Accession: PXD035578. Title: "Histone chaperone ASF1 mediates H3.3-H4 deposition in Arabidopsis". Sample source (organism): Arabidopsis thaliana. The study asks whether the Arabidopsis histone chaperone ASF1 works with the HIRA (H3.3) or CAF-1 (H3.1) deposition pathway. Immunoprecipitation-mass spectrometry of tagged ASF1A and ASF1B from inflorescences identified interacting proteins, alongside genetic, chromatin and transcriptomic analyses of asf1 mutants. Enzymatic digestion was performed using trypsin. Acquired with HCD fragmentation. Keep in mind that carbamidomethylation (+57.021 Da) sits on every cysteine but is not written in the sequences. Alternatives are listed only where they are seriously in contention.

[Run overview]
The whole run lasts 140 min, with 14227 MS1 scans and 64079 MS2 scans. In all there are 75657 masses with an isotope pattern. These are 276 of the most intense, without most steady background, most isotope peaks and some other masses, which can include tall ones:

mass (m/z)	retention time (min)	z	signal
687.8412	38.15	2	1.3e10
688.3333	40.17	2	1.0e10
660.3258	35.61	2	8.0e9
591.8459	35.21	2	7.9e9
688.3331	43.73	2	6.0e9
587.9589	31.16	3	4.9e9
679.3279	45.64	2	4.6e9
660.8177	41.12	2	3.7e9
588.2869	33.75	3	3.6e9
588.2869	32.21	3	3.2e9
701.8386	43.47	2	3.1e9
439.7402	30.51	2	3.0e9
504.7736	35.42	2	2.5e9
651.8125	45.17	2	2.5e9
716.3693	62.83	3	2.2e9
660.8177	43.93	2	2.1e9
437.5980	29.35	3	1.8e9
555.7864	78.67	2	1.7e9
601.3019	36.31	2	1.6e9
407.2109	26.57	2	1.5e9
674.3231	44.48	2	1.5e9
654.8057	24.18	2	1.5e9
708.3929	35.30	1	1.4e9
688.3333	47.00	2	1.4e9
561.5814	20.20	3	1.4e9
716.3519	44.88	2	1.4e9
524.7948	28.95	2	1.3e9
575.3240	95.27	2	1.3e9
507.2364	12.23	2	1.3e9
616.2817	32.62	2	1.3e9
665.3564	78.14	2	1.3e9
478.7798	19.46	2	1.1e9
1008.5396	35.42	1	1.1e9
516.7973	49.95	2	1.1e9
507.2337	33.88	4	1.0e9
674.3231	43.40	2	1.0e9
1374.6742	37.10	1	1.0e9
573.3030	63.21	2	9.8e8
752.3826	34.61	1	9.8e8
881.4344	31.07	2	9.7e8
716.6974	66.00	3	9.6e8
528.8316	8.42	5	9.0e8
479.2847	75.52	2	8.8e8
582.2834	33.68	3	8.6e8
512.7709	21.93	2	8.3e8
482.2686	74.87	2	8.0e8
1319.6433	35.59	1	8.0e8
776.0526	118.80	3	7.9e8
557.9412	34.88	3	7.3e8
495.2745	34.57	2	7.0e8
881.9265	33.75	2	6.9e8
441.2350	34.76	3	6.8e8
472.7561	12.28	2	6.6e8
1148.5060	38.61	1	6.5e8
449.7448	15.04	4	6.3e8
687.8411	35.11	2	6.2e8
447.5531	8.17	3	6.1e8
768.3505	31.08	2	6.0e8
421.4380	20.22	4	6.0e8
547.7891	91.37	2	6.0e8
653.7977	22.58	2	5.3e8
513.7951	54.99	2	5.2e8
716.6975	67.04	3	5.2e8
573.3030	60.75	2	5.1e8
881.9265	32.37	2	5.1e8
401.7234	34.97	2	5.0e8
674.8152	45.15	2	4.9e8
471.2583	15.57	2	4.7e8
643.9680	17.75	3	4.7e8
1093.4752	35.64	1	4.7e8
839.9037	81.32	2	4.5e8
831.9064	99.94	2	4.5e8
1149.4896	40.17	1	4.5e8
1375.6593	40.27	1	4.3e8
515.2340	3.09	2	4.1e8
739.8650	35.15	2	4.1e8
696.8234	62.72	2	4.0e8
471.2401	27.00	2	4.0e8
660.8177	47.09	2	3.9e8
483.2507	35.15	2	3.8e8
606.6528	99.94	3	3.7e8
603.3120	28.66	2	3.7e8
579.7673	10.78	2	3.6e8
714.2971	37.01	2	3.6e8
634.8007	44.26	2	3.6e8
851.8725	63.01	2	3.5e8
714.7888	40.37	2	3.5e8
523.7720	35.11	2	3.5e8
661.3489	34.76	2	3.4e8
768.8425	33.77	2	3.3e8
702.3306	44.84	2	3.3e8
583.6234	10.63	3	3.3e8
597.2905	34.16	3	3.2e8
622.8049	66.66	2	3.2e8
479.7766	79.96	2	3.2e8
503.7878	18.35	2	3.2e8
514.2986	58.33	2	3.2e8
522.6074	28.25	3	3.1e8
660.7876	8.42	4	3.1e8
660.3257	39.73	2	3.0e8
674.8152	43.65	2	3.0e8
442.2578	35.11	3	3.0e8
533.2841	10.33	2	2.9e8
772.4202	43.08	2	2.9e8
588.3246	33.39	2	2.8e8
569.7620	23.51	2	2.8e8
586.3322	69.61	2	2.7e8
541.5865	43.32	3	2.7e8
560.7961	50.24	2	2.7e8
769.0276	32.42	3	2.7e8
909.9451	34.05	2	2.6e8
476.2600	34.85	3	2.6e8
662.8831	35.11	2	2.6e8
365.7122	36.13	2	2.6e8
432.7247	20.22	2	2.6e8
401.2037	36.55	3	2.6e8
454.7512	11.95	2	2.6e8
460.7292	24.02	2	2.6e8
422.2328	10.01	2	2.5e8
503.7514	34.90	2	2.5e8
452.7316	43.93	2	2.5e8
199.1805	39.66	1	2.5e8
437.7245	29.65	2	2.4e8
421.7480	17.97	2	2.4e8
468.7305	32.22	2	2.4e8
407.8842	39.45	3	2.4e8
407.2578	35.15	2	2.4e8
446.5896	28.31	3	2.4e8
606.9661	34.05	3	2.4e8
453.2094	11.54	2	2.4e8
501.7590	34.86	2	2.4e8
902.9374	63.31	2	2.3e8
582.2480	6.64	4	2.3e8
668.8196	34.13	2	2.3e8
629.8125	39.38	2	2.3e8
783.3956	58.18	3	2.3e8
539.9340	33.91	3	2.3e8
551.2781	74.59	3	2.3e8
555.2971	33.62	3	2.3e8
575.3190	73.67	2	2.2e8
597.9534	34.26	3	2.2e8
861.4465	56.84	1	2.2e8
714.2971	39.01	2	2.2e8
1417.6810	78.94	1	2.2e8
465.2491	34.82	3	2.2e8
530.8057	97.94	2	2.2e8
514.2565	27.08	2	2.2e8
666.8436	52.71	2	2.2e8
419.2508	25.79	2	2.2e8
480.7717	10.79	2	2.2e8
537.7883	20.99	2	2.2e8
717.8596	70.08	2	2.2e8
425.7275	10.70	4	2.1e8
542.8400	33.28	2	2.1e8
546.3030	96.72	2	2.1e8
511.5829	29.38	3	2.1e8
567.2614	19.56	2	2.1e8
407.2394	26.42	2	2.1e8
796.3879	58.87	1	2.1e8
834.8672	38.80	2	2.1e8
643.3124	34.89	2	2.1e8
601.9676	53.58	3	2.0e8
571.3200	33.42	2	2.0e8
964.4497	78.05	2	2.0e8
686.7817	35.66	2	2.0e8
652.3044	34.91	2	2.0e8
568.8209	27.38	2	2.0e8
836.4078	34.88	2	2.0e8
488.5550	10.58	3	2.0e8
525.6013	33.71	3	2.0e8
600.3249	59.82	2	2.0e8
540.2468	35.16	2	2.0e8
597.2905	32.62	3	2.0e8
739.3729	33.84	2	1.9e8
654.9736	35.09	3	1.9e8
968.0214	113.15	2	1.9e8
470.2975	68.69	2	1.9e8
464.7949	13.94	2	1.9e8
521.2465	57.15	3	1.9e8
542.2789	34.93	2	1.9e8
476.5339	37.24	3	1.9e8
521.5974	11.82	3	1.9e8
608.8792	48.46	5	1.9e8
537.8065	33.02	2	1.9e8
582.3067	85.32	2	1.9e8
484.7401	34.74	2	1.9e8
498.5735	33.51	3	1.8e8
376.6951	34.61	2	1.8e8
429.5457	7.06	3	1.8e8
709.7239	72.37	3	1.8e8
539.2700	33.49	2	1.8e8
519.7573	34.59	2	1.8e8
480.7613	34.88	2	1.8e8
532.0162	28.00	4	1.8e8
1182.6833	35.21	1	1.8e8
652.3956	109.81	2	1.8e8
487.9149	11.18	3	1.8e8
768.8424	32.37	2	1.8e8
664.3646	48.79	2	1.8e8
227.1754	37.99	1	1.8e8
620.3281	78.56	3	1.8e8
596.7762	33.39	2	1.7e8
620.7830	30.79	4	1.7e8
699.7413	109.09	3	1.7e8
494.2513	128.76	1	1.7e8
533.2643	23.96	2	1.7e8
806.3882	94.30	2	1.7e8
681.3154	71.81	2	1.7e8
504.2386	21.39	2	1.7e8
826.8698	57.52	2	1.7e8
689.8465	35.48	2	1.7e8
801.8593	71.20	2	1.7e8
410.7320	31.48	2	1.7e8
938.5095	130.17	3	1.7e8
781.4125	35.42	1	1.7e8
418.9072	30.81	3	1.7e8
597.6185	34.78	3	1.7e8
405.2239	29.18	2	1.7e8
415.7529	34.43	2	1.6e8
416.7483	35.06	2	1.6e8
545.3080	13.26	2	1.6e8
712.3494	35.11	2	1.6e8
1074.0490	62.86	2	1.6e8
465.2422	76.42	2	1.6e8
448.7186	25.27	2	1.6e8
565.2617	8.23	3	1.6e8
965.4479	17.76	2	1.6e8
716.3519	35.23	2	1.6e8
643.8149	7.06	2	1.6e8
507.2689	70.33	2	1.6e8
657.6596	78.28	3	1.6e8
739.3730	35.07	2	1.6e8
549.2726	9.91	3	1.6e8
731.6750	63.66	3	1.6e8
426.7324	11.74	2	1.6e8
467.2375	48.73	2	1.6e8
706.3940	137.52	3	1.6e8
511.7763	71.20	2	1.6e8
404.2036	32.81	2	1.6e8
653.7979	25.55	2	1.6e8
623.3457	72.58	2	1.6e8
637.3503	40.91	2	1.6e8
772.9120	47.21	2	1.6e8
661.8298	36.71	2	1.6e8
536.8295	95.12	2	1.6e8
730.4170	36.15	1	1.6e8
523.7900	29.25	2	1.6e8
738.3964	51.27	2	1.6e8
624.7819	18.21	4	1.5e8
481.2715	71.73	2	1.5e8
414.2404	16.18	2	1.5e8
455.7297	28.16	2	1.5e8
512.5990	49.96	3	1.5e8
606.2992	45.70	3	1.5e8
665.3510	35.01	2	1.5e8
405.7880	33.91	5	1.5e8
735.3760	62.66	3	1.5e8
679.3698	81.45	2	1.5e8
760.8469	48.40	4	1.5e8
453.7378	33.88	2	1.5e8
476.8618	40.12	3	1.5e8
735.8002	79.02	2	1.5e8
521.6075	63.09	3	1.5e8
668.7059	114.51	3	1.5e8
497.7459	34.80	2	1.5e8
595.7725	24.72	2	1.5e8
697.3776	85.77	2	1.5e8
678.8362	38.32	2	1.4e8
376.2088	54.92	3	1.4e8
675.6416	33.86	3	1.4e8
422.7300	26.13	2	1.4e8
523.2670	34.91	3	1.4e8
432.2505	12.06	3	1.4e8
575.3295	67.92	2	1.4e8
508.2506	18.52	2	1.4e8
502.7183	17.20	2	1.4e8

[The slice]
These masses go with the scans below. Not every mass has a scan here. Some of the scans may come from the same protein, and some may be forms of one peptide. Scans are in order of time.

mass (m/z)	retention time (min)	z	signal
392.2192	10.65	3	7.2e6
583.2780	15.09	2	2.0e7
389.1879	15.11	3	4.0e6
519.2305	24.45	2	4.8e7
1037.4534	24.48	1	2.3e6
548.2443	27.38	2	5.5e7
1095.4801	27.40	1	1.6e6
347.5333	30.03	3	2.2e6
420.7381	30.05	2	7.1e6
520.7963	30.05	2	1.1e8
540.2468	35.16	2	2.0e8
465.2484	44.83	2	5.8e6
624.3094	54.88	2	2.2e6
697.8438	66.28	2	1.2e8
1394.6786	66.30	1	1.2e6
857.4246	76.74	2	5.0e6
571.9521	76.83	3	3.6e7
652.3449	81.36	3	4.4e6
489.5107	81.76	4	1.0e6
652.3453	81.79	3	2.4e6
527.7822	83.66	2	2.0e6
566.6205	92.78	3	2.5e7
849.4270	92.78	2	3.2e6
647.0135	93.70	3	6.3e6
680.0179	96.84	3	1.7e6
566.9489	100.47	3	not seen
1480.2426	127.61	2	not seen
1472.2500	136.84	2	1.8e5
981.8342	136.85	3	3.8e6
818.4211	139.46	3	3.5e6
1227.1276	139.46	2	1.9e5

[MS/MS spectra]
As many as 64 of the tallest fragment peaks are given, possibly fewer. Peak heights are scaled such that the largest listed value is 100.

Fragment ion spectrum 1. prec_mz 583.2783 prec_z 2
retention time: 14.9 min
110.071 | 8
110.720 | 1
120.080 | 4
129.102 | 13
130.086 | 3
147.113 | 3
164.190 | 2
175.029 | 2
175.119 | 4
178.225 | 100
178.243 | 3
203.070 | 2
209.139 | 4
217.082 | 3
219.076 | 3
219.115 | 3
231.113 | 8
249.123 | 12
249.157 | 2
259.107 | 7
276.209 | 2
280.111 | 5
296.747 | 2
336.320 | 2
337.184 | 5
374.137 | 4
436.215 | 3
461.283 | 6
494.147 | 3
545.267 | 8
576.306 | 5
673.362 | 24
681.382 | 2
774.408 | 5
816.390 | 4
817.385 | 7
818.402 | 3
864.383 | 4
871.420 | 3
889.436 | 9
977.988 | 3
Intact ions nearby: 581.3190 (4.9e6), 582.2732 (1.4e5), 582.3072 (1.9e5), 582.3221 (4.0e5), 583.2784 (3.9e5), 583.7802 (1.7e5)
Shortlist:
- EFDTPDSARK (99%)
Identified fragments: 120.08 (imm F); 129.10 (y1-H2O); 130.09 (y1-NH3); 147.11 (y1); 249.12 (a2); 259.11 (b2-H2O); 337.18 (y6^2); 374.14 (b3-H2O); 436.22 (y8-H2O^2); 461.28 (y4); 576.31 (y5); 673.36 (y6); 774.41 (y7); 871.42 (y8-H2O); 889.44 (y8)

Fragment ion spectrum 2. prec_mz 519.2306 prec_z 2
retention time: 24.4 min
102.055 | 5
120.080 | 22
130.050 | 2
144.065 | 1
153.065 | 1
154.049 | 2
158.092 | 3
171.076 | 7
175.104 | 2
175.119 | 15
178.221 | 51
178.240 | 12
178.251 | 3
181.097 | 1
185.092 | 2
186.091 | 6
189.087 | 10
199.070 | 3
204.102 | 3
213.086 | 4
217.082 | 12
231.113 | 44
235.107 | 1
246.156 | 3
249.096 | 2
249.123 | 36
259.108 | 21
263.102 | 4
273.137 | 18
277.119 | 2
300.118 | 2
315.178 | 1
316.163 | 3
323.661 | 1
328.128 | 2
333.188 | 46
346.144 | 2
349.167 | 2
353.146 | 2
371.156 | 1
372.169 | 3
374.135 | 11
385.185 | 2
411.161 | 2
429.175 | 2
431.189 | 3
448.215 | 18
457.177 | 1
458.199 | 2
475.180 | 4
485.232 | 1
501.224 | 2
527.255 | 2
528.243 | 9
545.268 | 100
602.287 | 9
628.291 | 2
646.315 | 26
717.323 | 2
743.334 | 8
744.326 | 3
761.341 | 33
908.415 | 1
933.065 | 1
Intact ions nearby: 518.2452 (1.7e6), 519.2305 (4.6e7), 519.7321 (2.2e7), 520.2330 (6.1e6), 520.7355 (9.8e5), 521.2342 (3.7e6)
Compared with scan 1, the neutral mass is about 128.10 Da lighter. Moved by the same mass, divided by the ion's charge: that scan's y4 to 333.19 (y3 here), y5 to 448.22 (y4 here), y6 to 545.27 (y5 here), y6^2 to 273.14 (y5^2 here), y7 to 646.32 (y6 here).
Shortlist:
- EFDTPDSAR (99%)
Identified fragments: 102.06 (a1); 120.08 (imm F); 158.09 (y1-NH3); 175.12 (y1); 185.09 (int. PD-CO); 189.09 (int. DT-CO); 199.07 (int. DT-H2O); 213.09 (int. PD); 217.08 (int. DT); 235.11 (int. FD-CO); 246.16 (y2); 249.12 (a2); 259.11 (b2-H2O); 263.10 (int. FD); 273.14 (y5^2); 277.12 (b2); 300.12 (int. PDS); 315.18 (y3-H2O); 316.16 (y3-NH3); 323.66 (y6^2); 333.19 (y3); 371.16 (int. PDSA); 372.17 (y7-H2O^2); 374.14 (b3-H2O); 431.19 (y4-NH3); 448.22 (y4); 475.18 (b4-H2O); 527.26 (y5-H2O); 528.24 (y5-NH3); 545.27 (y5); 646.32 (y6); 743.33 (y7-H2O); 761.34 (y7); 908.42 (y8)

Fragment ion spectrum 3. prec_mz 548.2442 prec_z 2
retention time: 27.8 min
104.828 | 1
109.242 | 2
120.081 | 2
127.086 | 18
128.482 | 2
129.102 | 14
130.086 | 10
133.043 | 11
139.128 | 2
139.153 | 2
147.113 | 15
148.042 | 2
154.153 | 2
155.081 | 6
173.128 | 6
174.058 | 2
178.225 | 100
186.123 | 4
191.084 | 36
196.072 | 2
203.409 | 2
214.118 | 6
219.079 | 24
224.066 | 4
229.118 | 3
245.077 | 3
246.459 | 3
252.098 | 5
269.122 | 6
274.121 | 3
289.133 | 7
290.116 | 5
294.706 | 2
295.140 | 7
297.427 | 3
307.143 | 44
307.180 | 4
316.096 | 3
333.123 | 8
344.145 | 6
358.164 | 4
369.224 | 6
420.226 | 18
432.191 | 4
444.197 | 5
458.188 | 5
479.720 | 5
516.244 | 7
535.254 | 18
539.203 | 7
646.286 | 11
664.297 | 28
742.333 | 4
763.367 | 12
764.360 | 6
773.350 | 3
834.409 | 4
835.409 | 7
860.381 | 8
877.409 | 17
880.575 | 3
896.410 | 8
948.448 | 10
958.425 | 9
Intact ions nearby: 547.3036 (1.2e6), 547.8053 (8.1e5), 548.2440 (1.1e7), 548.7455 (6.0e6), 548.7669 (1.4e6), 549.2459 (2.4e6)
Shortlist:
- M(ox)ANVEDLCK (99%)
Identified fragments: 129.10 (y1-H2O); 130.09 (y1-NH3); 133.04 (imm C(cam)); 147.11 (y1); 155.08 (b2-CH4SO); 186.12 (int. NV-CO); 191.08 (a2); 214.12 (int. NV); 219.08 (b2); 229.12 (int. VE); 245.08 (int. ED); 269.12 (b3-CH4SO); 274.12 (int. LC); 289.13 (y2-H2O); 290.12 (y2-NH3); 307.14 (y2); 316.10 (b3-NH3); 333.12 (b3); 344.15 (int. VED); 358.16 (int. EDL); 420.23 (y3); 432.19 (b4); 458.19 (int. NVED); 516.24 (prec-CH4SO^2); 535.25 (y4); 646.29 (y5-H2O); 664.30 (y5); 763.37 (y6); 860.38 (y7-NH3); 877.41 (y7); 948.45 (y8)

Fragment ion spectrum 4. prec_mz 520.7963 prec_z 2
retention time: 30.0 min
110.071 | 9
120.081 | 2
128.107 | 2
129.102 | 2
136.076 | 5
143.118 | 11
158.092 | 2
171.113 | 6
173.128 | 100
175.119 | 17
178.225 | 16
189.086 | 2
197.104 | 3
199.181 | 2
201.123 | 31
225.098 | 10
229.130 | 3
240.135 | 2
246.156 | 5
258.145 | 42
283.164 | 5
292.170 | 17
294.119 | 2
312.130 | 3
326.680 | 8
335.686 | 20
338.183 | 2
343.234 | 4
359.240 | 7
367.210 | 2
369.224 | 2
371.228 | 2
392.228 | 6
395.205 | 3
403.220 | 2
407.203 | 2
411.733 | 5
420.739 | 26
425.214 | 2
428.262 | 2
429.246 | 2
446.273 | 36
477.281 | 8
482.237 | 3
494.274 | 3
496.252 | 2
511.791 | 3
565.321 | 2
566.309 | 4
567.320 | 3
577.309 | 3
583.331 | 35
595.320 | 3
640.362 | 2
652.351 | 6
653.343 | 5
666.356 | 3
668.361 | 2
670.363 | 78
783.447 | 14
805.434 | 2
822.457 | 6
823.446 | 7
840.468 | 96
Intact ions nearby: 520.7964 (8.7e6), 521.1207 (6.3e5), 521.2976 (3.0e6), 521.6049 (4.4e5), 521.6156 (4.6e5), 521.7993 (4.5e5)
Shortlist:
- SLGLSHSLAR (99%)
Identified fragments: 110.07 (imm H); 143.12 (int. LG-CO); 158.09 (y1-NH3); 171.11 (int. LG); 173.13 (a2); 175.12 (y1); 197.10 (int. SH-CO); 201.12 (b2); 225.10 (int. SH); 229.13 (y2-NH3); 240.14 (b3-H2O); 246.16 (y2); 258.15 (b3); 283.16 (y5-H2O^2); 292.17 (y5^2); 294.12 (int. SHS-H2O); 312.13 (int. SHS); 326.68 (y6-H2O^2); 335.69 (y6^2); 338.18 (int. LSH); 343.23 (a4); 359.24 (y3); 371.23 (b4); 392.23 (y7^2); 395.21 (int. GLSH); 411.73 (y8-H2O^2); 420.74 (y8^2); 425.21 (int. LSHS); 428.26 (y4-H2O); 429.25 (y4-NH3); 446.27 (y4); 477.28 (y9^2); 511.79 (prec-H2O^2); 565.32 (y5-H2O); 566.31 (y5-NH3); 577.31 (b6-H2O); 583.33 (y5); 595.32 (b6); 652.35 (y6-H2O); 653.34 (y6-NH3); 670.36 (y6); 783.45 (y7); 822.46 (y8-H2O); 823.45 (y8-NH3); 840.47 (y8)

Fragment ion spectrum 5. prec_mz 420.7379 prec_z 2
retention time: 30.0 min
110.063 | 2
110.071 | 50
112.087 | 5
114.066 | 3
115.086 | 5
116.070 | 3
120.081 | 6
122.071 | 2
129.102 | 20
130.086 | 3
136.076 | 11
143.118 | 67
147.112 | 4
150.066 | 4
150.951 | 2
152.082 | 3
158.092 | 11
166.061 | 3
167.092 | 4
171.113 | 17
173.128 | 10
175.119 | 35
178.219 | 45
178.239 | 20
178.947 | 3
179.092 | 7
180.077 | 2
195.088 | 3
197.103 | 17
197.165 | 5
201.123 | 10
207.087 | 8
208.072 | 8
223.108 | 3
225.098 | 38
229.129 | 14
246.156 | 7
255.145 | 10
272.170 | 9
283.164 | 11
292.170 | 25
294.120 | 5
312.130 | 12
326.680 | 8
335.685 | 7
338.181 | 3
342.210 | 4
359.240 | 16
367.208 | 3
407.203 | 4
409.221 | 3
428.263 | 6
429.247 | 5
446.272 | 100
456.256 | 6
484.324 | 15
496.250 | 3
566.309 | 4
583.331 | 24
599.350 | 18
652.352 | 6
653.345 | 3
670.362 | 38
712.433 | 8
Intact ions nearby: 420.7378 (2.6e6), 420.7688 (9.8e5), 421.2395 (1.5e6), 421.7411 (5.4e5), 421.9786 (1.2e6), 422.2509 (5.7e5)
Compared with scan 4, this peptide measures about 200.12 Da lighter. The two peak together, so the shorter may have broken off the longer in the ion source. Recurring here: scan 4's y1, y2, y3, y4, y5, y5^2, y6 and y6^2. Moved by the same mass: that scan's b4 to 171.11 (b2 here).
Shortlist:
- GLSHSLAR (99%)
Identified fragments: 110.07 (imm H); 112.09 (imm R-NH3); 143.12 (a2); 158.09 (y1-NH3); 171.11 (b2); 173.13 (int. LS-CO); 175.12 (y1); 197.10 (int. SH-CO); 201.12 (int. LS); 207.09 (int. SH-H2O); 225.10 (int. SH); 229.13 (y2-NH3); 246.16 (y2); 283.16 (y5-H2O^2); 292.17 (y5^2); 294.12 (int. SHS-H2O); 312.13 (int. SHS); 326.68 (y6-H2O^2); 335.69 (y6^2); 338.18 (int. LSH); 342.21 (y3-NH3); 359.24 (y3); 409.22 (int. HSLA); 428.26 (y4-H2O); 429.25 (y4-NH3); 446.27 (y4); 566.31 (y5-NH3); 583.33 (y5); 652.35 (y6-H2O); 670.36 (y6)

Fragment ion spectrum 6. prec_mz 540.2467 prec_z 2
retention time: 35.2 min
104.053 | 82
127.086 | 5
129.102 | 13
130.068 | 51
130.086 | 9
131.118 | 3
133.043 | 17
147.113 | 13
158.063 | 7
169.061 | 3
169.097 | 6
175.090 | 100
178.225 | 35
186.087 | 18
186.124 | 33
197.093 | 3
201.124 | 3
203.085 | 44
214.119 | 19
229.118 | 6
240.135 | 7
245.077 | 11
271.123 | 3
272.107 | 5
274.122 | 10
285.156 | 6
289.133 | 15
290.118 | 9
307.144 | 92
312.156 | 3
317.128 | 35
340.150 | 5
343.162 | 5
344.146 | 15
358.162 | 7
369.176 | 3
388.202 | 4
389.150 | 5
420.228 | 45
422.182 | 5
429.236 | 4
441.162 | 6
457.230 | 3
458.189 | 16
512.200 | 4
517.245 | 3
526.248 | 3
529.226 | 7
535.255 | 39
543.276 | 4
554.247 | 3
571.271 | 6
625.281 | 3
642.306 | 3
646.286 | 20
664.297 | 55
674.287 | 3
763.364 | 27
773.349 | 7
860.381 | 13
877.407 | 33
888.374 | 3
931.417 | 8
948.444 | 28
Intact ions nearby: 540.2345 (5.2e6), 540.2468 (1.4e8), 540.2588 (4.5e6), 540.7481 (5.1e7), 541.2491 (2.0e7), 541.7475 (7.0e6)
Against scan 3, the neutral mass is about 15.99 Da lighter. Shared peaks include that scan's y1, y2, y3, y4, y5, y6, y7 and y8. Shifted by that mass: scan 3's b2 to 203.09, b3 to 317.13.
Shortlist:
- MANVEDLCK (99%)
Identified fragments: 104.05 (imm M); 129.10 (y1-H2O); 130.09 (y1-NH3); 133.04 (imm C(cam)); 147.11 (y1); 175.09 (a2); 186.09 (int. AN); 186.12 (int. NV-CO); 201.12 (int. VE-CO); 203.09 (b2); 214.12 (int. NV); 229.12 (int. VE); 245.08 (int. ED); 274.12 (int. LC); 285.16 (int. ANV); 289.13 (a3); 290.12 (y2-NH3); 307.14 (y2); 317.13 (b3); 340.15 (int. EDL-H2O); 343.16 (int. NVE); 344.15 (int. VED); 358.16 (int. EDL); 389.15 (int. DLC); 420.23 (y3); 457.23 (int. VEDL); 458.19 (int. NVED); 517.25 (y4-H2O); 535.26 (y4); 646.29 (y5-H2O); 664.30 (y5); 763.36 (y6); 773.35 (b7); 860.38 (y7-NH3); 877.41 (y7); 931.42 (y8-NH3); 948.44 (y8)

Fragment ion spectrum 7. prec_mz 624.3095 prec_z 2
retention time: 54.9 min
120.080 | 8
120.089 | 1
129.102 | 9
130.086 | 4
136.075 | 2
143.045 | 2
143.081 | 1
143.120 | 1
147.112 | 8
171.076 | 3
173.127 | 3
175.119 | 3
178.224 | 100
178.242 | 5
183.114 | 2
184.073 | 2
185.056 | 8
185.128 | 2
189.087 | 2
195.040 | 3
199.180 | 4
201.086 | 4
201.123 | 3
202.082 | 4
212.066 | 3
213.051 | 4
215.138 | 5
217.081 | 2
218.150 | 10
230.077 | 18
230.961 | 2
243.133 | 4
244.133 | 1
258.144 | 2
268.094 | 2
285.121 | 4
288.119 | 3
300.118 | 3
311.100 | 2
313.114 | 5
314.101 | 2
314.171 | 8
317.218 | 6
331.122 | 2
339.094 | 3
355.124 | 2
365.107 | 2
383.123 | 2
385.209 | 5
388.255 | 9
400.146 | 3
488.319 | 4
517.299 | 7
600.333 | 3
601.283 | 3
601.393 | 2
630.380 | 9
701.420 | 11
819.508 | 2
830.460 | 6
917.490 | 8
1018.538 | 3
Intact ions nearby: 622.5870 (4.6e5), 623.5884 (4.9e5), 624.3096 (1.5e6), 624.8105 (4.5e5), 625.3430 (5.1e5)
Shortlist:
- DNTSEALEAVAK (99%)
Identified fragments: 129.10 (y1-H2O); 130.09 (y1-NH3); 147.11 (y1); 201.12 (y2-NH3); 202.08 (a2); 212.07 (b2-H2O); 213.05 (b2-NH3); 218.15 (y2); 230.08 (b2); 288.12 (int. SEA); 313.11 (b3-H2O); 314.10 (b3-NH3); 314.17 (int. EAL); 317.22 (y3); 331.12 (b3); 385.21 (int. ALEA); 388.26 (y4); 400.15 (b4-H2O); 517.30 (y5); 630.38 (y6); 701.42 (y7); 830.46 (y8); 917.49 (y9); 1018.54 (y10)

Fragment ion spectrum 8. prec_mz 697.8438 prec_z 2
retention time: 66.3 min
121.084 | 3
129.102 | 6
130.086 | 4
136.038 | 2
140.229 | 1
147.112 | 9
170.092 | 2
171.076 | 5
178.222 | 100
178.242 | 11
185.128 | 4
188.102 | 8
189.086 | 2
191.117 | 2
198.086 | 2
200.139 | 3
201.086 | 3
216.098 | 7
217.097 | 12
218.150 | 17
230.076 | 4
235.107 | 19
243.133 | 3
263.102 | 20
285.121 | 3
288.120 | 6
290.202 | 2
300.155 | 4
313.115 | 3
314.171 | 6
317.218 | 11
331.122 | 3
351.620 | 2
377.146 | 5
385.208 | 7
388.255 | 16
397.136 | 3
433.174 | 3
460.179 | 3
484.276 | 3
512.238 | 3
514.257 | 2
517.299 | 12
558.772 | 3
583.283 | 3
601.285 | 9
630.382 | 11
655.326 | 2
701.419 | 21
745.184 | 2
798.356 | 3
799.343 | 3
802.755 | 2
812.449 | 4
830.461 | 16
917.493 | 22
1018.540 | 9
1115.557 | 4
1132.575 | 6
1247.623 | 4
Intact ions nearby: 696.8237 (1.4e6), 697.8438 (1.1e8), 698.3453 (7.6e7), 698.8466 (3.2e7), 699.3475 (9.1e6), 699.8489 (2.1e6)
Relative to scan 7, this peptide measures about 147.07 Da heavier. Recurring here: scan 7's y3, y4, y5, y6, y7, y8, y9 and y10. Shifted by that mass: that scan's b2 to 377.15 (b3 here).
Shortlist:
- FDNTSEALEAVAK (99%)
Identified fragments: 129.10 (y1-H2O); 130.09 (y1-NH3); 147.11 (y1); 171.08 (int. TS-H2O); 185.13 (int. AL); 188.10 (int. NT-CO); 189.09 (int. TS); 198.09 (int. NT-H2O); 200.14 (y2-H2O); 201.09 (int. EA); 216.10 (int. NT); 218.15 (y2); 230.08 (int. DN); 235.11 (a2); 243.13 (int. LE); 263.10 (b2); 288.12 (int. SEA); 300.16 (int. EAV); 313.12 (int. DNT-H2O); 314.17 (int. EAL); 317.22 (y3); 331.12 (int. DNT); 377.15 (b3); 385.21 (int. ALEA); 388.26 (y4); 460.18 (b4-H2O); 517.30 (y5); 630.38 (y6); 701.42 (y7); 812.45 (y8-H2O); 830.46 (y8); 917.49 (y9); 1018.54 (y10); 1115.56 (y11-NH3); 1132.58 (y11)

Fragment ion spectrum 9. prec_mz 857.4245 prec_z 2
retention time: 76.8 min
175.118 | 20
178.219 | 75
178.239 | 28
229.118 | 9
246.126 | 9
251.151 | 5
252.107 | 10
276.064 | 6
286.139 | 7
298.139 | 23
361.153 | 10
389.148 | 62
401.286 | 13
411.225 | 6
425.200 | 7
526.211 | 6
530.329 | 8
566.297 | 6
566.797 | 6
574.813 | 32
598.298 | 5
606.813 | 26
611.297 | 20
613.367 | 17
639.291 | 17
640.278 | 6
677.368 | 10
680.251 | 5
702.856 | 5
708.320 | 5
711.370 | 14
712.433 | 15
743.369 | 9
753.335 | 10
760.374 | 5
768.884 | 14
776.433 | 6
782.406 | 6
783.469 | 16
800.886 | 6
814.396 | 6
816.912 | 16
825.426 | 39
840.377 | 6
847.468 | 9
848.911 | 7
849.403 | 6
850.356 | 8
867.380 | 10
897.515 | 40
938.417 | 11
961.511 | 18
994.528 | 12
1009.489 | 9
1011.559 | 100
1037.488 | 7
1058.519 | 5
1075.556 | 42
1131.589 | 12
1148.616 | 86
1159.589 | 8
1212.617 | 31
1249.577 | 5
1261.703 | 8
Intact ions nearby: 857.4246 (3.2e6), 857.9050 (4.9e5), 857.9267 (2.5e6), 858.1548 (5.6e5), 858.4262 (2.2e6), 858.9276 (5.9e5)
Shortlist:
- IDCIHNNAVM(ox)ELLR (99%)
Identified fragments: 175.12 (y1); 229.12 (b2); 361.15 (a3); 389.15 (b3); 401.29 (y3); 526.21 (int. DCIH); 530.33 (y4); 574.81 (y10-CH4SO^2); 598.30 (y10-NH3^2); 606.81 (y10^2); 611.30 (a5); 613.37 (y5-CH4SO); 639.29 (b5); 677.37 (y5); 711.37 (y12-CH4SO^2); 712.43 (y6-CH4SO); 743.37 (y12^2); 753.34 (b6); 768.88 (y13-CH4SO^2); 776.43 (y6); 783.47 (y7-CH4SO); 800.89 (y13^2); 825.43 (prec-CH4SO^2); 847.47 (y7); 848.91 (prec-NH3^2); 850.36 (b7-NH3); 867.38 (b7); 897.52 (y8-CH4SO); 938.42 (b8); 961.51 (y8); 1009.49 (a9); 1011.56 (y9-CH4SO); 1037.49 (b9); 1058.52 (y9-NH3); 1075.56 (y9); 1148.62 (y10-CH4SO); 1212.62 (y10); 1261.70 (y11-CH4SO)

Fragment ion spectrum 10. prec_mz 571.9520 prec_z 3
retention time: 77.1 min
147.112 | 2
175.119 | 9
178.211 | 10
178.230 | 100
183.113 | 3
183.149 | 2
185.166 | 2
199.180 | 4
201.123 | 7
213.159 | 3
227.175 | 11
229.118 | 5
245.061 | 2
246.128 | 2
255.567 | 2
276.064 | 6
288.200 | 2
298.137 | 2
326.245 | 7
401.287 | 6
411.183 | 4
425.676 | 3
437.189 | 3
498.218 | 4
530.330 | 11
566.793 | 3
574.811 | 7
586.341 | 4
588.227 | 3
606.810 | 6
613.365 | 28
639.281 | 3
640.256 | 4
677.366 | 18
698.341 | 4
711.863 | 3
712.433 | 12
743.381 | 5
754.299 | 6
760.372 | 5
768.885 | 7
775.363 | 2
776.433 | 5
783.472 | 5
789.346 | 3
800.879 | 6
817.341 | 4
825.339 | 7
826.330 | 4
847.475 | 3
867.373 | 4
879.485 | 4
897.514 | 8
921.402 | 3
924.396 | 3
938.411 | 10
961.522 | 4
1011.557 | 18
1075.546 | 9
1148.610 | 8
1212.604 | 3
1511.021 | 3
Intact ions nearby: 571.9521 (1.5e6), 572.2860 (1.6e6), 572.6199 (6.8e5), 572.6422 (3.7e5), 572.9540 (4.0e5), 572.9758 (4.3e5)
Same neutral mass as scan 9, in a different charge state and at about the same time. Recurring here: that scan's y6, y7, y8, y9, y10, y10^2, y12^2 and y13^2.
Shortlist:
- IDCIHNNAVM(ox)ELLR (99%)
Identified fragments: 175.12 (y1); 201.12 (a2); 229.12 (b2); 288.20 (y2); 401.29 (y3); 411.18 (int. CIH); 425.68 (b7-NH3^2); 437.19 (int. HNNA); 530.33 (y4); 574.81 (y10-CH4SO^2); 606.81 (y10^2); 613.37 (y5-CH4SO); 639.28 (b5); 677.37 (y5); 712.43 (y6-CH4SO); 743.38 (y12^2); 768.89 (y13-CH4SO^2); 776.43 (y6); 783.47 (y7-CH4SO); 800.88 (y13^2); 847.48 (y7); 867.37 (b7); 897.51 (y8-CH4SO); 921.40 (b8-NH3); 938.41 (b8); 961.52 (y8); 1011.56 (y9-CH4SO); 1075.55 (y9); 1148.61 (y10-CH4SO); 1212.60 (y10)

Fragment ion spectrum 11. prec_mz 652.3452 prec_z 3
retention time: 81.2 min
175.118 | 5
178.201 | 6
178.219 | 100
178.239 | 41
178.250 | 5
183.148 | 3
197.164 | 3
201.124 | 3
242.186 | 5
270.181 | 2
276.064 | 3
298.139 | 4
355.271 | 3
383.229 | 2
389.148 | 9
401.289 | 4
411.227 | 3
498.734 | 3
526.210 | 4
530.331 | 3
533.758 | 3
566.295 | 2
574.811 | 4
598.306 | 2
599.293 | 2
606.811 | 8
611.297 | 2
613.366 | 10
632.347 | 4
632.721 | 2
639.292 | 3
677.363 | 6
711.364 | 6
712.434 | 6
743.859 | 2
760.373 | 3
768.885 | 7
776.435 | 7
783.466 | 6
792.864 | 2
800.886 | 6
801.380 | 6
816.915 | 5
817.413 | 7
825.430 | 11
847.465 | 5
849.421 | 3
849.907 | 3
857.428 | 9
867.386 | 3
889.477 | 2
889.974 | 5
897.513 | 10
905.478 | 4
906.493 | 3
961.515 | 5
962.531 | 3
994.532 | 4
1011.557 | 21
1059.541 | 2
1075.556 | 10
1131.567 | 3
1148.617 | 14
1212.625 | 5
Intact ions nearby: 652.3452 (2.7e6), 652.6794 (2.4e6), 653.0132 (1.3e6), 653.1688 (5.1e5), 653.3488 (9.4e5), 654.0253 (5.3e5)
Relative to scan 9, this peptide measures about 241.18 Da heavier. Recurring here: that scan's y5, y6, y7, y8, y9, y10, y10^2 and y13^2. Shifted by that mass: scan 9's b6 to 994.53 (b8 here).
Shortlist:
- LKIDCIHNNAVM(ox)ELLR (99%)
Identified fragments: 175.12 (y1); 242.19 (b2); 355.27 (b3); 401.29 (y3); 530.33 (y4); 574.81 (y10-CH4SO^2); 598.31 (y10-NH3^2); 606.81 (y10^2); 613.37 (y5-CH4SO); 677.36 (y5); 712.43 (y6-CH4SO); 768.89 (y13-CH4SO^2); 776.44 (y6); 800.89 (y13^2); 801.38 (y13^2 iso1); 825.43 (y14-CH4SO^2); 847.47 (y7); 857.43 (y14^2); 897.51 (y8-CH4SO); 961.52 (y8); 994.53 (b8); 1011.56 (y9-CH4SO); 1075.56 (y9); 1148.62 (y10-CH4SO); 1212.63 (y10)

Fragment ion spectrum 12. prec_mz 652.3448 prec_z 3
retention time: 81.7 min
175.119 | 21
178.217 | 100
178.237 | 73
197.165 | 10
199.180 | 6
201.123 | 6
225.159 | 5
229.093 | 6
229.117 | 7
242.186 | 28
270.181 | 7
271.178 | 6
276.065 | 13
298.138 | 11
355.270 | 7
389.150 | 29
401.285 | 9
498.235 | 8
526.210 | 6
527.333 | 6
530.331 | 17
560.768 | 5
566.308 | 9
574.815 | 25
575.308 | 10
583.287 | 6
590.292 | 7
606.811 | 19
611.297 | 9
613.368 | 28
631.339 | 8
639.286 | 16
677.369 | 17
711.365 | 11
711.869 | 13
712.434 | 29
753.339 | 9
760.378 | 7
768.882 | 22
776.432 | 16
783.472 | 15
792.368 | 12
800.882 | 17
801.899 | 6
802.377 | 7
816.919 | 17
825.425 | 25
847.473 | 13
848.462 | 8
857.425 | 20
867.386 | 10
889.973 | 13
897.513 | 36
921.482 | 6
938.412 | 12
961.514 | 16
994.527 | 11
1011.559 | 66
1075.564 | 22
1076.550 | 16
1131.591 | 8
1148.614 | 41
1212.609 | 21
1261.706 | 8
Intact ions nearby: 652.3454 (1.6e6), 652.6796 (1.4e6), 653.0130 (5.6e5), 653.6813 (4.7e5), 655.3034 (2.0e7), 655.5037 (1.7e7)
Same precursor as scan 11 and at about the same time. The peaks in common include scan 11's y6, y7, y8, y9, y10, y10^2, y13^2 and y14^2.
Shortlist:
- LKIDCIHNNAVM(ox)ELLR (99%)
Identified fragments: 175.12 (y1); 225.16 (b2-NH3); 242.19 (b2); 271.18 (y2-NH3); 355.27 (b3); 389.15 (int. IDC); 401.29 (y3); 526.21 (int. DCIH); 530.33 (y4); 574.82 (y10-CH4SO^2); 590.29 (b10^2); 606.81 (y10^2); 613.37 (y5-CH4SO); 677.37 (y5); 712.43 (y6-CH4SO); 768.88 (y13-CH4SO^2); 776.43 (y6); 783.47 (y7-CH4SO); 792.37 (y13-NH3^2); 800.88 (y13^2); 825.43 (y14-CH4SO^2); 847.47 (y7); 857.43 (y14^2); 897.51 (y8-CH4SO); 921.48 (y15^2); 961.51 (y8); 994.53 (b8); 1011.56 (y9-CH4SO); 1075.56 (y9); 1148.61 (y10-CH4SO); 1212.61 (y10); 1261.71 (y11-CH4SO)

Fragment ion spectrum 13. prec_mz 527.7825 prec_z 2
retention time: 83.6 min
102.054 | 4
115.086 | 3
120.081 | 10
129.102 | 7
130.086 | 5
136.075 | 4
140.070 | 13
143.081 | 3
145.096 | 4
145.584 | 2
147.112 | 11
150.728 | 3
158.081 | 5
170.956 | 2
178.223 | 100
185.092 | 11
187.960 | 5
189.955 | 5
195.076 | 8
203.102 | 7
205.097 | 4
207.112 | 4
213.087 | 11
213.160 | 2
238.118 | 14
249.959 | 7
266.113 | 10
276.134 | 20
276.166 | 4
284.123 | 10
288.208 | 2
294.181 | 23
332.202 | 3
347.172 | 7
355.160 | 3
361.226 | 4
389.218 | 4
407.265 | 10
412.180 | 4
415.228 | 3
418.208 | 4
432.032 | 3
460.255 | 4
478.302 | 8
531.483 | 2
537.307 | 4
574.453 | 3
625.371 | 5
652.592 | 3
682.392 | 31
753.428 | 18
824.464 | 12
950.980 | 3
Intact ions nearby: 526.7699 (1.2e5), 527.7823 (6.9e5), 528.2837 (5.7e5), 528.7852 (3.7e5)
Shortlist:
- ETAAGFALFK (99%)
Identified fragments: 102.05 (a1); 120.08 (imm F); 129.10 (y1-H2O); 130.09 (y1-NH3); 147.11 (y1); 203.10 (a2); 213.09 (b2-H2O); 276.13 (int. AGF); 284.12 (b3-H2O); 294.18 (y2); 347.17 (int. AAGF); 355.16 (b4-H2O); 389.22 (int. GFAL); 407.27 (y3); 412.18 (b5-H2O); 478.30 (y4); 625.37 (y5); 682.39 (y6); 753.43 (y7); 824.46 (y8)

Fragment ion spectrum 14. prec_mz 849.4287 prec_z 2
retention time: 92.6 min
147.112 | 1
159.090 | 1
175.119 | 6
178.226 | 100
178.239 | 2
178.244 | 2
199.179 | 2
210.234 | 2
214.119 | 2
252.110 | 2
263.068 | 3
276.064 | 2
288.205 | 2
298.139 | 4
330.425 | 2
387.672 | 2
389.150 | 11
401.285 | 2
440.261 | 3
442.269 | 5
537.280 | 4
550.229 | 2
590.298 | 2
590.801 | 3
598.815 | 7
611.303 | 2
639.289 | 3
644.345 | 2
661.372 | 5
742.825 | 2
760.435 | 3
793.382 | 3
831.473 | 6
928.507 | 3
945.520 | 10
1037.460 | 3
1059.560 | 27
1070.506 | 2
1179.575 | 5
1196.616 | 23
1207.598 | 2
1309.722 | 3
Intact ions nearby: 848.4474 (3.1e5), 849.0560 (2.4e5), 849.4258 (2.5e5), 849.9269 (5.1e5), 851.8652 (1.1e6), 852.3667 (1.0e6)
Relative to scan 10, this peptide measures about 15.99 Da lighter. The peaks in common include scan 10's b5, y1, y2 and y3. Moved by the same mass: scan 10's y5 to 661.37, y6 to 760.44, y7 to 831.47, y8 to 945.52, y9 to 1059.56.
Shortlist:
- IDCIHNNAVMELLR (99%)
Identified fragments: 175.12 (y1); 252.11 (int. HN); 276.06 (int. DC); 288.21 (y2); 389.15 (b3); 401.29 (y3); 590.30 (y10-NH3^2); 590.80 (y10-NH3^2 iso1); 598.82 (y10^2); 639.29 (b5); 644.35 (y5-NH3); 661.37 (y5); 760.44 (y6); 831.47 (y7); 928.51 (y8-NH3); 945.52 (y8); 1059.56 (y9); 1179.58 (y10-NH3); 1196.62 (y10); 1309.72 (y11)

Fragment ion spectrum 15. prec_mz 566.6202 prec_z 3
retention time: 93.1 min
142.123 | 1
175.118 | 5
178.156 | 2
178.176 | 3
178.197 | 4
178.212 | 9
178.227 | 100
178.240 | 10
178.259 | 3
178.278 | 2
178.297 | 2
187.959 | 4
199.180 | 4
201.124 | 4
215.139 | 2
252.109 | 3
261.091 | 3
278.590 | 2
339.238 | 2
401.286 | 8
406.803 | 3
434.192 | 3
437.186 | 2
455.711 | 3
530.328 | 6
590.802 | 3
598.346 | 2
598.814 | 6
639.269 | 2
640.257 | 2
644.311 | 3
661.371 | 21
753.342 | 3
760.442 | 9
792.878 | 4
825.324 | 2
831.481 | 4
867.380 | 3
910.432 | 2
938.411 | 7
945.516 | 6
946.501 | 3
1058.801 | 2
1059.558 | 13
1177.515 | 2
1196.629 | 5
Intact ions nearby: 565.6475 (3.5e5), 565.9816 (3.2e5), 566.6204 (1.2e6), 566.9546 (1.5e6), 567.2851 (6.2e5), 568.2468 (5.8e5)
The same neutral mass as scan 14, at another charge and at about the same time. Recurring here: scan 14's y3, y5, y6, y7, y8, y9, y10 and y10^2.
Shortlist:
- IDCIHNNAVMELLR (99%)
Identified fragments: 175.12 (y1); 201.12 (a2); 401.29 (y3); 434.19 (b7^2); 437.19 (int. HNNA); 530.33 (y4); 598.81 (y10^2); 661.37 (y5); 753.34 (b6); 760.44 (y6); 792.88 (y13^2); 831.48 (y7); 867.38 (b7); 938.41 (b8); 945.52 (y8); 1059.56 (y9); 1196.63 (y10)

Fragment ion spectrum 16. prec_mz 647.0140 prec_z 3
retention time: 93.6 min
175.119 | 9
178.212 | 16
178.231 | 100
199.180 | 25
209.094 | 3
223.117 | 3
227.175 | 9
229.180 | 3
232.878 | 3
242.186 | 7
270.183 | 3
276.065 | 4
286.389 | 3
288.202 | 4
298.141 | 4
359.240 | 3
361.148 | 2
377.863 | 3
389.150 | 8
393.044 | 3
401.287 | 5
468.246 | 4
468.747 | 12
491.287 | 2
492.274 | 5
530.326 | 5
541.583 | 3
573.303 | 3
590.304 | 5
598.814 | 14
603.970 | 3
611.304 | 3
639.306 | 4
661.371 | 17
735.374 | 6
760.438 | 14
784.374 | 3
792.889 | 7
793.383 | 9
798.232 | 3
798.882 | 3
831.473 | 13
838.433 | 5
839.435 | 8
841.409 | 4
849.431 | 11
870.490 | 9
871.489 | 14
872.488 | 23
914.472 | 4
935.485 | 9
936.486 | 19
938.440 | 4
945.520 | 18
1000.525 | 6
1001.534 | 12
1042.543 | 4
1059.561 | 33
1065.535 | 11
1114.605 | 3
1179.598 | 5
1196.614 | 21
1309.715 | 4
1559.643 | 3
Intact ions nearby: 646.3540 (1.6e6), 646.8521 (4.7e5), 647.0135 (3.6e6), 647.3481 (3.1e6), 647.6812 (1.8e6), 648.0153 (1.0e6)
Against scan 12, this peptide measures about 15.99 Da lighter. Recurring here: that scan's b2, b10^2, y1, y3 and y4. Moved by the same mass: that scan's y5 to 661.37, y6 to 760.44, y7 to 831.47, y8 to 945.52, y9 to 1059.56.
Shortlist:
- LKIDCIHNNAVMELLR (99%)
Identified fragments: 175.12 (y1); 242.19 (b2); 288.20 (y2); 389.15 (int. IDC); 401.29 (y3); 530.33 (y4); 590.30 (b10^2); 598.81 (y10^2); 661.37 (y5); 735.37 (y12^2); 760.44 (y6); 784.37 (y13-NH3^2); 792.89 (y13^2); 793.38 (y13^2 iso1); 831.47 (y7); 849.43 (y14^2); 945.52 (y8); 1042.54 (y9-NH3); 1059.56 (y9); 1179.60 (b10); 1196.61 (y10); 1309.72 (y11)

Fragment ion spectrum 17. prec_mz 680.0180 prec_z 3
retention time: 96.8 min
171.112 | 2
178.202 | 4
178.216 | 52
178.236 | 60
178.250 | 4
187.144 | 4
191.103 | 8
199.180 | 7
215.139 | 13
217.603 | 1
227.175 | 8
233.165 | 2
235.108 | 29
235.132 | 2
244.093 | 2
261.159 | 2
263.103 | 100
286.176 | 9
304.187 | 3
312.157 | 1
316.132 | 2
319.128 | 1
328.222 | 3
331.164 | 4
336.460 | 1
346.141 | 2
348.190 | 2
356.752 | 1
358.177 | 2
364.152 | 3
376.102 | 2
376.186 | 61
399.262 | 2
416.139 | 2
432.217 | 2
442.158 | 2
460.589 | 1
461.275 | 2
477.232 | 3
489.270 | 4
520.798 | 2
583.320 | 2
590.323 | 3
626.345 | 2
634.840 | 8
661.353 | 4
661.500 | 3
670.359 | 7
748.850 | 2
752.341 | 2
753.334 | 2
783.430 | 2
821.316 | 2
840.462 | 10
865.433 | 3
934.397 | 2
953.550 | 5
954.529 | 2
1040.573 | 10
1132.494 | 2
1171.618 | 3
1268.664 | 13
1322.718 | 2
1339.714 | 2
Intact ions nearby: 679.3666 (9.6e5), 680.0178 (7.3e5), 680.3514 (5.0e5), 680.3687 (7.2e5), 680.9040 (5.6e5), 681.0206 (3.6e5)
Compared with scan 4, this peptide measures about 997.45 Da heavier. Recurring here: scan 4's y5, y6, y7 and y8.
Shortlist:
- GLGDQDLAPMSLGLSHSLAR (90%)
Identified fragments: 171.11 (b2); 520.80 (y10^2); 583.32 (y5); 634.84 (y12^2); 661.35 (y13-H2O^2); 670.36 (y6); 752.34 (b8-H2O); 753.33 (b8-NH3); 783.43 (y7); 840.46 (y8); 953.55 (y9); 1040.57 (y10); 1171.62 (y11); 1268.66 (y12); 1339.71 (y13)

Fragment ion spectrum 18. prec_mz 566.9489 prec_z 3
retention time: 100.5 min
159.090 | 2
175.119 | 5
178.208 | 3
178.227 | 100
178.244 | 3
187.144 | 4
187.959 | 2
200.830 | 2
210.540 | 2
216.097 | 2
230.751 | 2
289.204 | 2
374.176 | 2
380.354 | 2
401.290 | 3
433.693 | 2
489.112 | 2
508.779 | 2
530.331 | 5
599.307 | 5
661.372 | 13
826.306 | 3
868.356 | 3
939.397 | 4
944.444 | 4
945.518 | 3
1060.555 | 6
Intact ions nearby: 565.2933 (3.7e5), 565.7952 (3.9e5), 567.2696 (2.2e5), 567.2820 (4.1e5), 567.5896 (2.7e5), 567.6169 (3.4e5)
Relative to scan 14, the neutral mass is about 0.98 Da heavier. Shared peaks include scan 14's y1, y3, y5 and y8. Moved by the same mass, divided by the ion's charge: scan 14's y9 to 1060.56, y10^2 to 599.31.
Shortlist:
- IDCIHN(deam)NAVMELLR (90%)
- IDCIHNN(deam)AVMELLR (10%)
The site of the modification is ambiguous.
Identified fragments, assuming the first: 175.12 (y1); 374.18 (int. MEL); 401.29 (y3); 530.33 (y4); 599.31 (y10^2); 661.37 (y5); 868.36 (b7); 939.40 (b8); 945.52 (y8); 1060.56 (y9)

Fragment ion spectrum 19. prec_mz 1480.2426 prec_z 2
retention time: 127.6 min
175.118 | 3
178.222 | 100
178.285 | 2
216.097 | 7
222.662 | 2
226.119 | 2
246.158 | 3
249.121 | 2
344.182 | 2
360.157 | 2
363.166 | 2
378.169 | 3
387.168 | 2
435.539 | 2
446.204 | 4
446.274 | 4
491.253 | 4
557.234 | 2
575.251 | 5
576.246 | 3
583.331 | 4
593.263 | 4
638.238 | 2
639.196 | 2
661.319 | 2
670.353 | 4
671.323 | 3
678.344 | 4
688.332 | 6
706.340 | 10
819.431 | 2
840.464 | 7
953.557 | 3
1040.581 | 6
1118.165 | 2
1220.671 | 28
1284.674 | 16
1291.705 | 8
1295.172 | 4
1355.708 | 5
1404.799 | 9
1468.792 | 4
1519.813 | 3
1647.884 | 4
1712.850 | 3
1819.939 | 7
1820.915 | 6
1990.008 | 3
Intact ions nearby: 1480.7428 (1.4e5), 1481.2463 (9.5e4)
Against scan 17, this peptide measures about 921.44 Da heavier. Shared peaks include that scan's y5, y6, y8, y9 and y10.
Shortlist:
- SQFTELISGLGDQDLAPM(ox)SLGLSHSLAR (99%)
Identified fragments: 175.12 (y1); 216.10 (b2); 246.16 (y2); 344.18 (int. TEL); 360.16 (int. FTE-H2O); 363.17 (b3); 378.17 (int. FTE); 446.20 (b4-H2O); 446.27 (y4); 491.25 (int. FTEL); 575.25 (b5-H2O); 583.33 (y5); 593.26 (b5); 670.35 (y6); 678.34 (a6); 688.33 (b6-H2O); 706.34 (b6); 819.43 (b7); 840.46 (y8); 953.56 (y9); 1040.58 (y10); 1220.67 (y12-CH4SO); 1284.67 (y12); 1291.71 (y13-CH4SO); 1355.71 (y13); 1404.80 (y14-CH4SO); 1468.79 (y14); 1519.81 (y15-CH4SO); 1647.88 (y16-CH4SO); 1819.94 (y18-CH4SO)

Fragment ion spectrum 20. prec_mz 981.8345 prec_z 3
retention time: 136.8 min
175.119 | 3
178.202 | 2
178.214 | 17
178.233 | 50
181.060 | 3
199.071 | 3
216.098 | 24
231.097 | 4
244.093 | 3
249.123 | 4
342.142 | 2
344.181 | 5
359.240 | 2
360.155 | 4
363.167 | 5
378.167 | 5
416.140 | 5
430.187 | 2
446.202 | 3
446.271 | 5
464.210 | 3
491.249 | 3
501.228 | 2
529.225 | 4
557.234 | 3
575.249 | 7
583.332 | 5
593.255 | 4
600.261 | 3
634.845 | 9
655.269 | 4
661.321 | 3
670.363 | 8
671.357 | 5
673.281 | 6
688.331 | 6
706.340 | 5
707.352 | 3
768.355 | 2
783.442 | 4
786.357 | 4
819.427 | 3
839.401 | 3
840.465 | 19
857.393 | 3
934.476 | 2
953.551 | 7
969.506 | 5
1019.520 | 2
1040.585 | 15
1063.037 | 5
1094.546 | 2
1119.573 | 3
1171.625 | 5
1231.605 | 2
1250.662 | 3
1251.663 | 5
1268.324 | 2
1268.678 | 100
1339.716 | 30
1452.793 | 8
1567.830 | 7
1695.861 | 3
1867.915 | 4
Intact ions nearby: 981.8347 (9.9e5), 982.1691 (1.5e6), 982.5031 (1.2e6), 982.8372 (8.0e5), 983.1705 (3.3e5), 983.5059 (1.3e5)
Relative to scan 19, this peptide measures about 15.99 Da lighter. Recurring here: scan 19's b7, y1, y4, y5, y6, y8, y9 and y10. Moved by the same mass: scan 19's y12 to 1268.68, y13 to 1339.72, y14 to 1452.79.
Shortlist:
- SQFTELISGLGDQDLAPMSLGLSHSLAR (99%)
Identified fragments: 175.12 (y1); 199.07 (b2-NH3); 216.10 (b2); 231.10 (int. TE); 244.09 (int. DQ); 249.12 (int. FT); 344.18 (int. TEL); 359.24 (y3); 360.16 (int. FTE-H2O); 363.17 (b3); 378.17 (int. FTE); 416.14 (int. GDQD); 446.20 (b4-H2O); 446.27 (y4); 464.21 (b4); 491.25 (int. FTEL); 575.25 (b5-H2O); 583.33 (y5); 593.26 (b5); 634.85 (y12^2); 670.36 (y6); 688.33 (b6-H2O); 706.34 (b6); 783.44 (y7); 819.43 (b7); 840.47 (y8); 934.48 (y18^2); 953.55 (y9); 1019.52 (y20^2); 1040.59 (y10); 1063.04 (y21^2); 1119.57 (y22^2); 1171.63 (y11); 1250.66 (y12-H2O); 1251.66 (y12-NH3); 1268.68 (y12); 1339.72 (y13); 1452.79 (y14); 1567.83 (y15); 1695.86 (y16); 1867.92 (y18)

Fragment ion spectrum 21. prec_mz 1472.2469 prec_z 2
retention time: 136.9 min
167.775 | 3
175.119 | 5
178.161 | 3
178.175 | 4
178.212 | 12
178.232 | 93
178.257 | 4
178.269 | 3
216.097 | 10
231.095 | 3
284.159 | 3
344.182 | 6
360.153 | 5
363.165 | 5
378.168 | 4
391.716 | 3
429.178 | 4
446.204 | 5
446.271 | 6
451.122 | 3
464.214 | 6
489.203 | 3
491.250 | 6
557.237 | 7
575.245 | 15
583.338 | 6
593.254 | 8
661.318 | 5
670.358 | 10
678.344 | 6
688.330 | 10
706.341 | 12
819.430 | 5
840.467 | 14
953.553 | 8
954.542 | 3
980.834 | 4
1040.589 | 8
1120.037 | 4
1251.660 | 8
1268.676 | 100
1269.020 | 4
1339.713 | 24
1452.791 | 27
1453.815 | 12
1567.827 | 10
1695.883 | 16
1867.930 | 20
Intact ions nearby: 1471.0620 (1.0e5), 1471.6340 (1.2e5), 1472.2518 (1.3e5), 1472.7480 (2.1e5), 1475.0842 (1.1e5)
The same neutral mass as scan 20, at another charge and at about the same time. The peaks in common include that scan's y9, y10, y12, y13, y14, y15, y16 and y18.
Shortlist:
- SQFTELISGLGDQDLAPMSLGLSHSLAR (99%)
Identified fragments: 175.12 (y1); 216.10 (b2); 344.18 (int. TEL); 360.15 (int. FTE-H2O); 363.17 (b3); 378.17 (int. FTE); 446.20 (b4-H2O); 446.27 (y4); 464.21 (b4); 491.25 (int. FTEL); 575.25 (b5-H2O); 593.25 (b5); 670.36 (y6); 678.34 (a6); 688.33 (b6-H2O); 706.34 (b6); 819.43 (b7); 840.47 (y8); 953.55 (y9); 1040.59 (y10); 1251.66 (y12-NH3); 1268.68 (y12); 1339.71 (y13); 1452.79 (y14); 1567.83 (y15); 1695.88 (y16); 1867.93 (y18)

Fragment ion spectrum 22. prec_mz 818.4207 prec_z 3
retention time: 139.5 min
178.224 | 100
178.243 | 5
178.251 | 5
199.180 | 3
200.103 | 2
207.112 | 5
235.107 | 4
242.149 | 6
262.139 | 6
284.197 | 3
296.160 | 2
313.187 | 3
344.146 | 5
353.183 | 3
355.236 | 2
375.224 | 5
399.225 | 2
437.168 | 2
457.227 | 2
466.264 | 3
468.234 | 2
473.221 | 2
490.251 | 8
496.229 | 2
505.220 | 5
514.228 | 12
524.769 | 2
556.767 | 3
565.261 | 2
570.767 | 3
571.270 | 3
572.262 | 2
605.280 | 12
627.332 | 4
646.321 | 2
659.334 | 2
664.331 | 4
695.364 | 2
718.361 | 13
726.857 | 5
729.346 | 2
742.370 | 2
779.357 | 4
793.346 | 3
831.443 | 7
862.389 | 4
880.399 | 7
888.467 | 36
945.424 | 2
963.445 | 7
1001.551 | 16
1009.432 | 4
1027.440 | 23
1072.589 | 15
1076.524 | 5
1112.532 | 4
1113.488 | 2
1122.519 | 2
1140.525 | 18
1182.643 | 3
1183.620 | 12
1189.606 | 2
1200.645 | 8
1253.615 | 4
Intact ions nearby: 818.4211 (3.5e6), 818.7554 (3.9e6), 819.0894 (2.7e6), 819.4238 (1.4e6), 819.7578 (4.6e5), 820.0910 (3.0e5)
Shortlist:
- FSSDKVDTM(ox)IIQAIGLLDDLDK (99%)
Identified fragments: 200.10 (int. QA); 207.11 (a2); 235.11 (b2); 242.15 (int. IQ); 262.14 (y2); 284.20 (int. IGL); 313.19 (int. IQA); 344.15 (int. LDD); 355.24 (int. IIQ); 375.22 (y3); 399.23 (int. GLLD); 437.17 (b4); 457.23 (int. LLDD); 473.22 (y4-NH3); 490.25 (y4); 505.22 (b9-H2O^2); 514.23 (b9^2); 565.26 (b5); 570.77 (b10^2); 571.27 (b10^2 iso1); 605.28 (y5); 646.32 (b6-H2O); 664.33 (b6); 718.36 (y6); 726.86 (b13^2); 779.36 (b7); 831.44 (y7); 862.39 (b8-H2O); 880.40 (b8); 888.47 (y8); 963.45 (b9-CH4SO); 1001.55 (y9); 1009.43 (b9-H2O); 1027.44 (b9); 1072.59 (y10); 1076.52 (b10-CH4SO); 1112.53 (a10); 1122.52 (b10-H2O); 1140.53 (b10); 1182.64 (y11-H2O); 1183.62 (y11-NH3); 1189.61 (b11-CH4SO); 1200.65 (y11); 1253.62 (b11)

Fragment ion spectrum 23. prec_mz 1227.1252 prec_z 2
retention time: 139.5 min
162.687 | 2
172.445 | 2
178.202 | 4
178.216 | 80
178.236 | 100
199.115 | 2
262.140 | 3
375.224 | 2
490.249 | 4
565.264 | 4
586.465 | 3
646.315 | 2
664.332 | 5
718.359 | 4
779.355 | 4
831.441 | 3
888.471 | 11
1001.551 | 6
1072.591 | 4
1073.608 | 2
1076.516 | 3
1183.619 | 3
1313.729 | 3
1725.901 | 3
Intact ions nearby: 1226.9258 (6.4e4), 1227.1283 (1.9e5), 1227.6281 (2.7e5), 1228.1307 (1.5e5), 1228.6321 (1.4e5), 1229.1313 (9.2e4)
Same neutral mass as scan 22, in a different charge state and at about the same time. The peaks in common include that scan's y2, y3, y4, y6, y7, y8, y9 and y10.
Shortlist:
- FSSDKVDTM(ox)IIQAIGLLDDLDK (99%)
Identified fragments: 262.14 (y2); 375.22 (y3); 490.25 (y4); 565.26 (b5); 646.32 (b6-H2O); 664.33 (b6); 718.36 (y6); 779.36 (b7); 831.44 (y7); 888.47 (y8); 1001.55 (y9); 1072.59 (y10); 1183.62 (y11-NH3); 1313.73 (y12)

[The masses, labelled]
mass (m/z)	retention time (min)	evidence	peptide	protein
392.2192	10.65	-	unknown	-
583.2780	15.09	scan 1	EFDTPDSARK	NOP5-2
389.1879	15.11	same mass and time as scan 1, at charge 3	EFDTPDSARK	NOP5-2
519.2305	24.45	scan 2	EFDTPDSAR	NOP5-2
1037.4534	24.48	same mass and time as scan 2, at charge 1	EFDTPDSAR	NOP5-2
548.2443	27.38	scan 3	M(ox)ANVEDLCK	NOP5-2
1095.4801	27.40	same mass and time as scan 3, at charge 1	M(ox)ANVEDLCK	NOP5-2
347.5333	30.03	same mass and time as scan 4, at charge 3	SLGLSHSLAR	NOP5-2 (or a close relative)
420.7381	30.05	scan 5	GLSHSLAR	NOP5-2 (or a close relative)
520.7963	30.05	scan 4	SLGLSHSLAR	NOP5-2 (or a close relative)
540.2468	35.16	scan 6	MANVEDLCK	NOP5-2
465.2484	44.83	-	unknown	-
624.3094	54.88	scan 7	DNTSEALEAVAK	NOP5-2
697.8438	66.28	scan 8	FDNTSEALEAVAK	NOP5-2
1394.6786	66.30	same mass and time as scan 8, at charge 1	FDNTSEALEAVAK	NOP5-2
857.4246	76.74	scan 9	IDCIHNNAVM(ox)ELLR	NOP5-2
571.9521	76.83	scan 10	IDCIHNNAVM(ox)ELLR	NOP5-2
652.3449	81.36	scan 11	LKIDCIHNNAVM(ox)ELLR	NOP5-2
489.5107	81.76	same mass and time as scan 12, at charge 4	LKIDCIHNNAVM(ox)ELLR	NOP5-2
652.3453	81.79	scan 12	LKIDCIHNNAVM(ox)ELLR	NOP5-2
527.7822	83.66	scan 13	ETAAGFALFK	NOP5-2
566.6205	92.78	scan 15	IDCIHNNAVMELLR	NOP5-2
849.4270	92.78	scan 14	IDCIHNNAVMELLR	NOP5-2
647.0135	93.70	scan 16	LKIDCIHNNAVMELLR	NOP5-2
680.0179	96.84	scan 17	GLGDQDLAPMSLGLSHSLAR	NOP5-2
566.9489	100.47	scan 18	IDCIHN(deam)NAVMELLR (site uncertain)	NOP5-2
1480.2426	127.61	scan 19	SQFTELISGLGDQDLAPM(ox)SLGLSHSLAR	NOP5-2
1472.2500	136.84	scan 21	SQFTELISGLGDQDLAPMSLGLSHSLAR	NOP5-2
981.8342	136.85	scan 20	SQFTELISGLGDQDLAPMSLGLSHSLAR	NOP5-2
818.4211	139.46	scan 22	FSSDKVDTM(ox)IIQAIGLLDDLDK	NOP5-2 (or a close relative)
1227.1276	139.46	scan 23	FSSDKVDTM(ox)IIQAIGLLDDLDK	NOP5-2 (or a close relative)

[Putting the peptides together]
- Scans 1, 2, 3, 4, 5, 6, 7, 8, 9, 10, 11, 12, 13, 14, 15, 16, 17, 18, 19, 20, 21, 22 and 23: 13 peptides of Probable nucleolar protein 5-2 (NOP5-2, Q9MAB3). These scans cover residues 7-16, 23-41, 51-63, 101-116, 120-147 and 152-173 of its 533 residues. 3 of the peptides could also come from a close relative.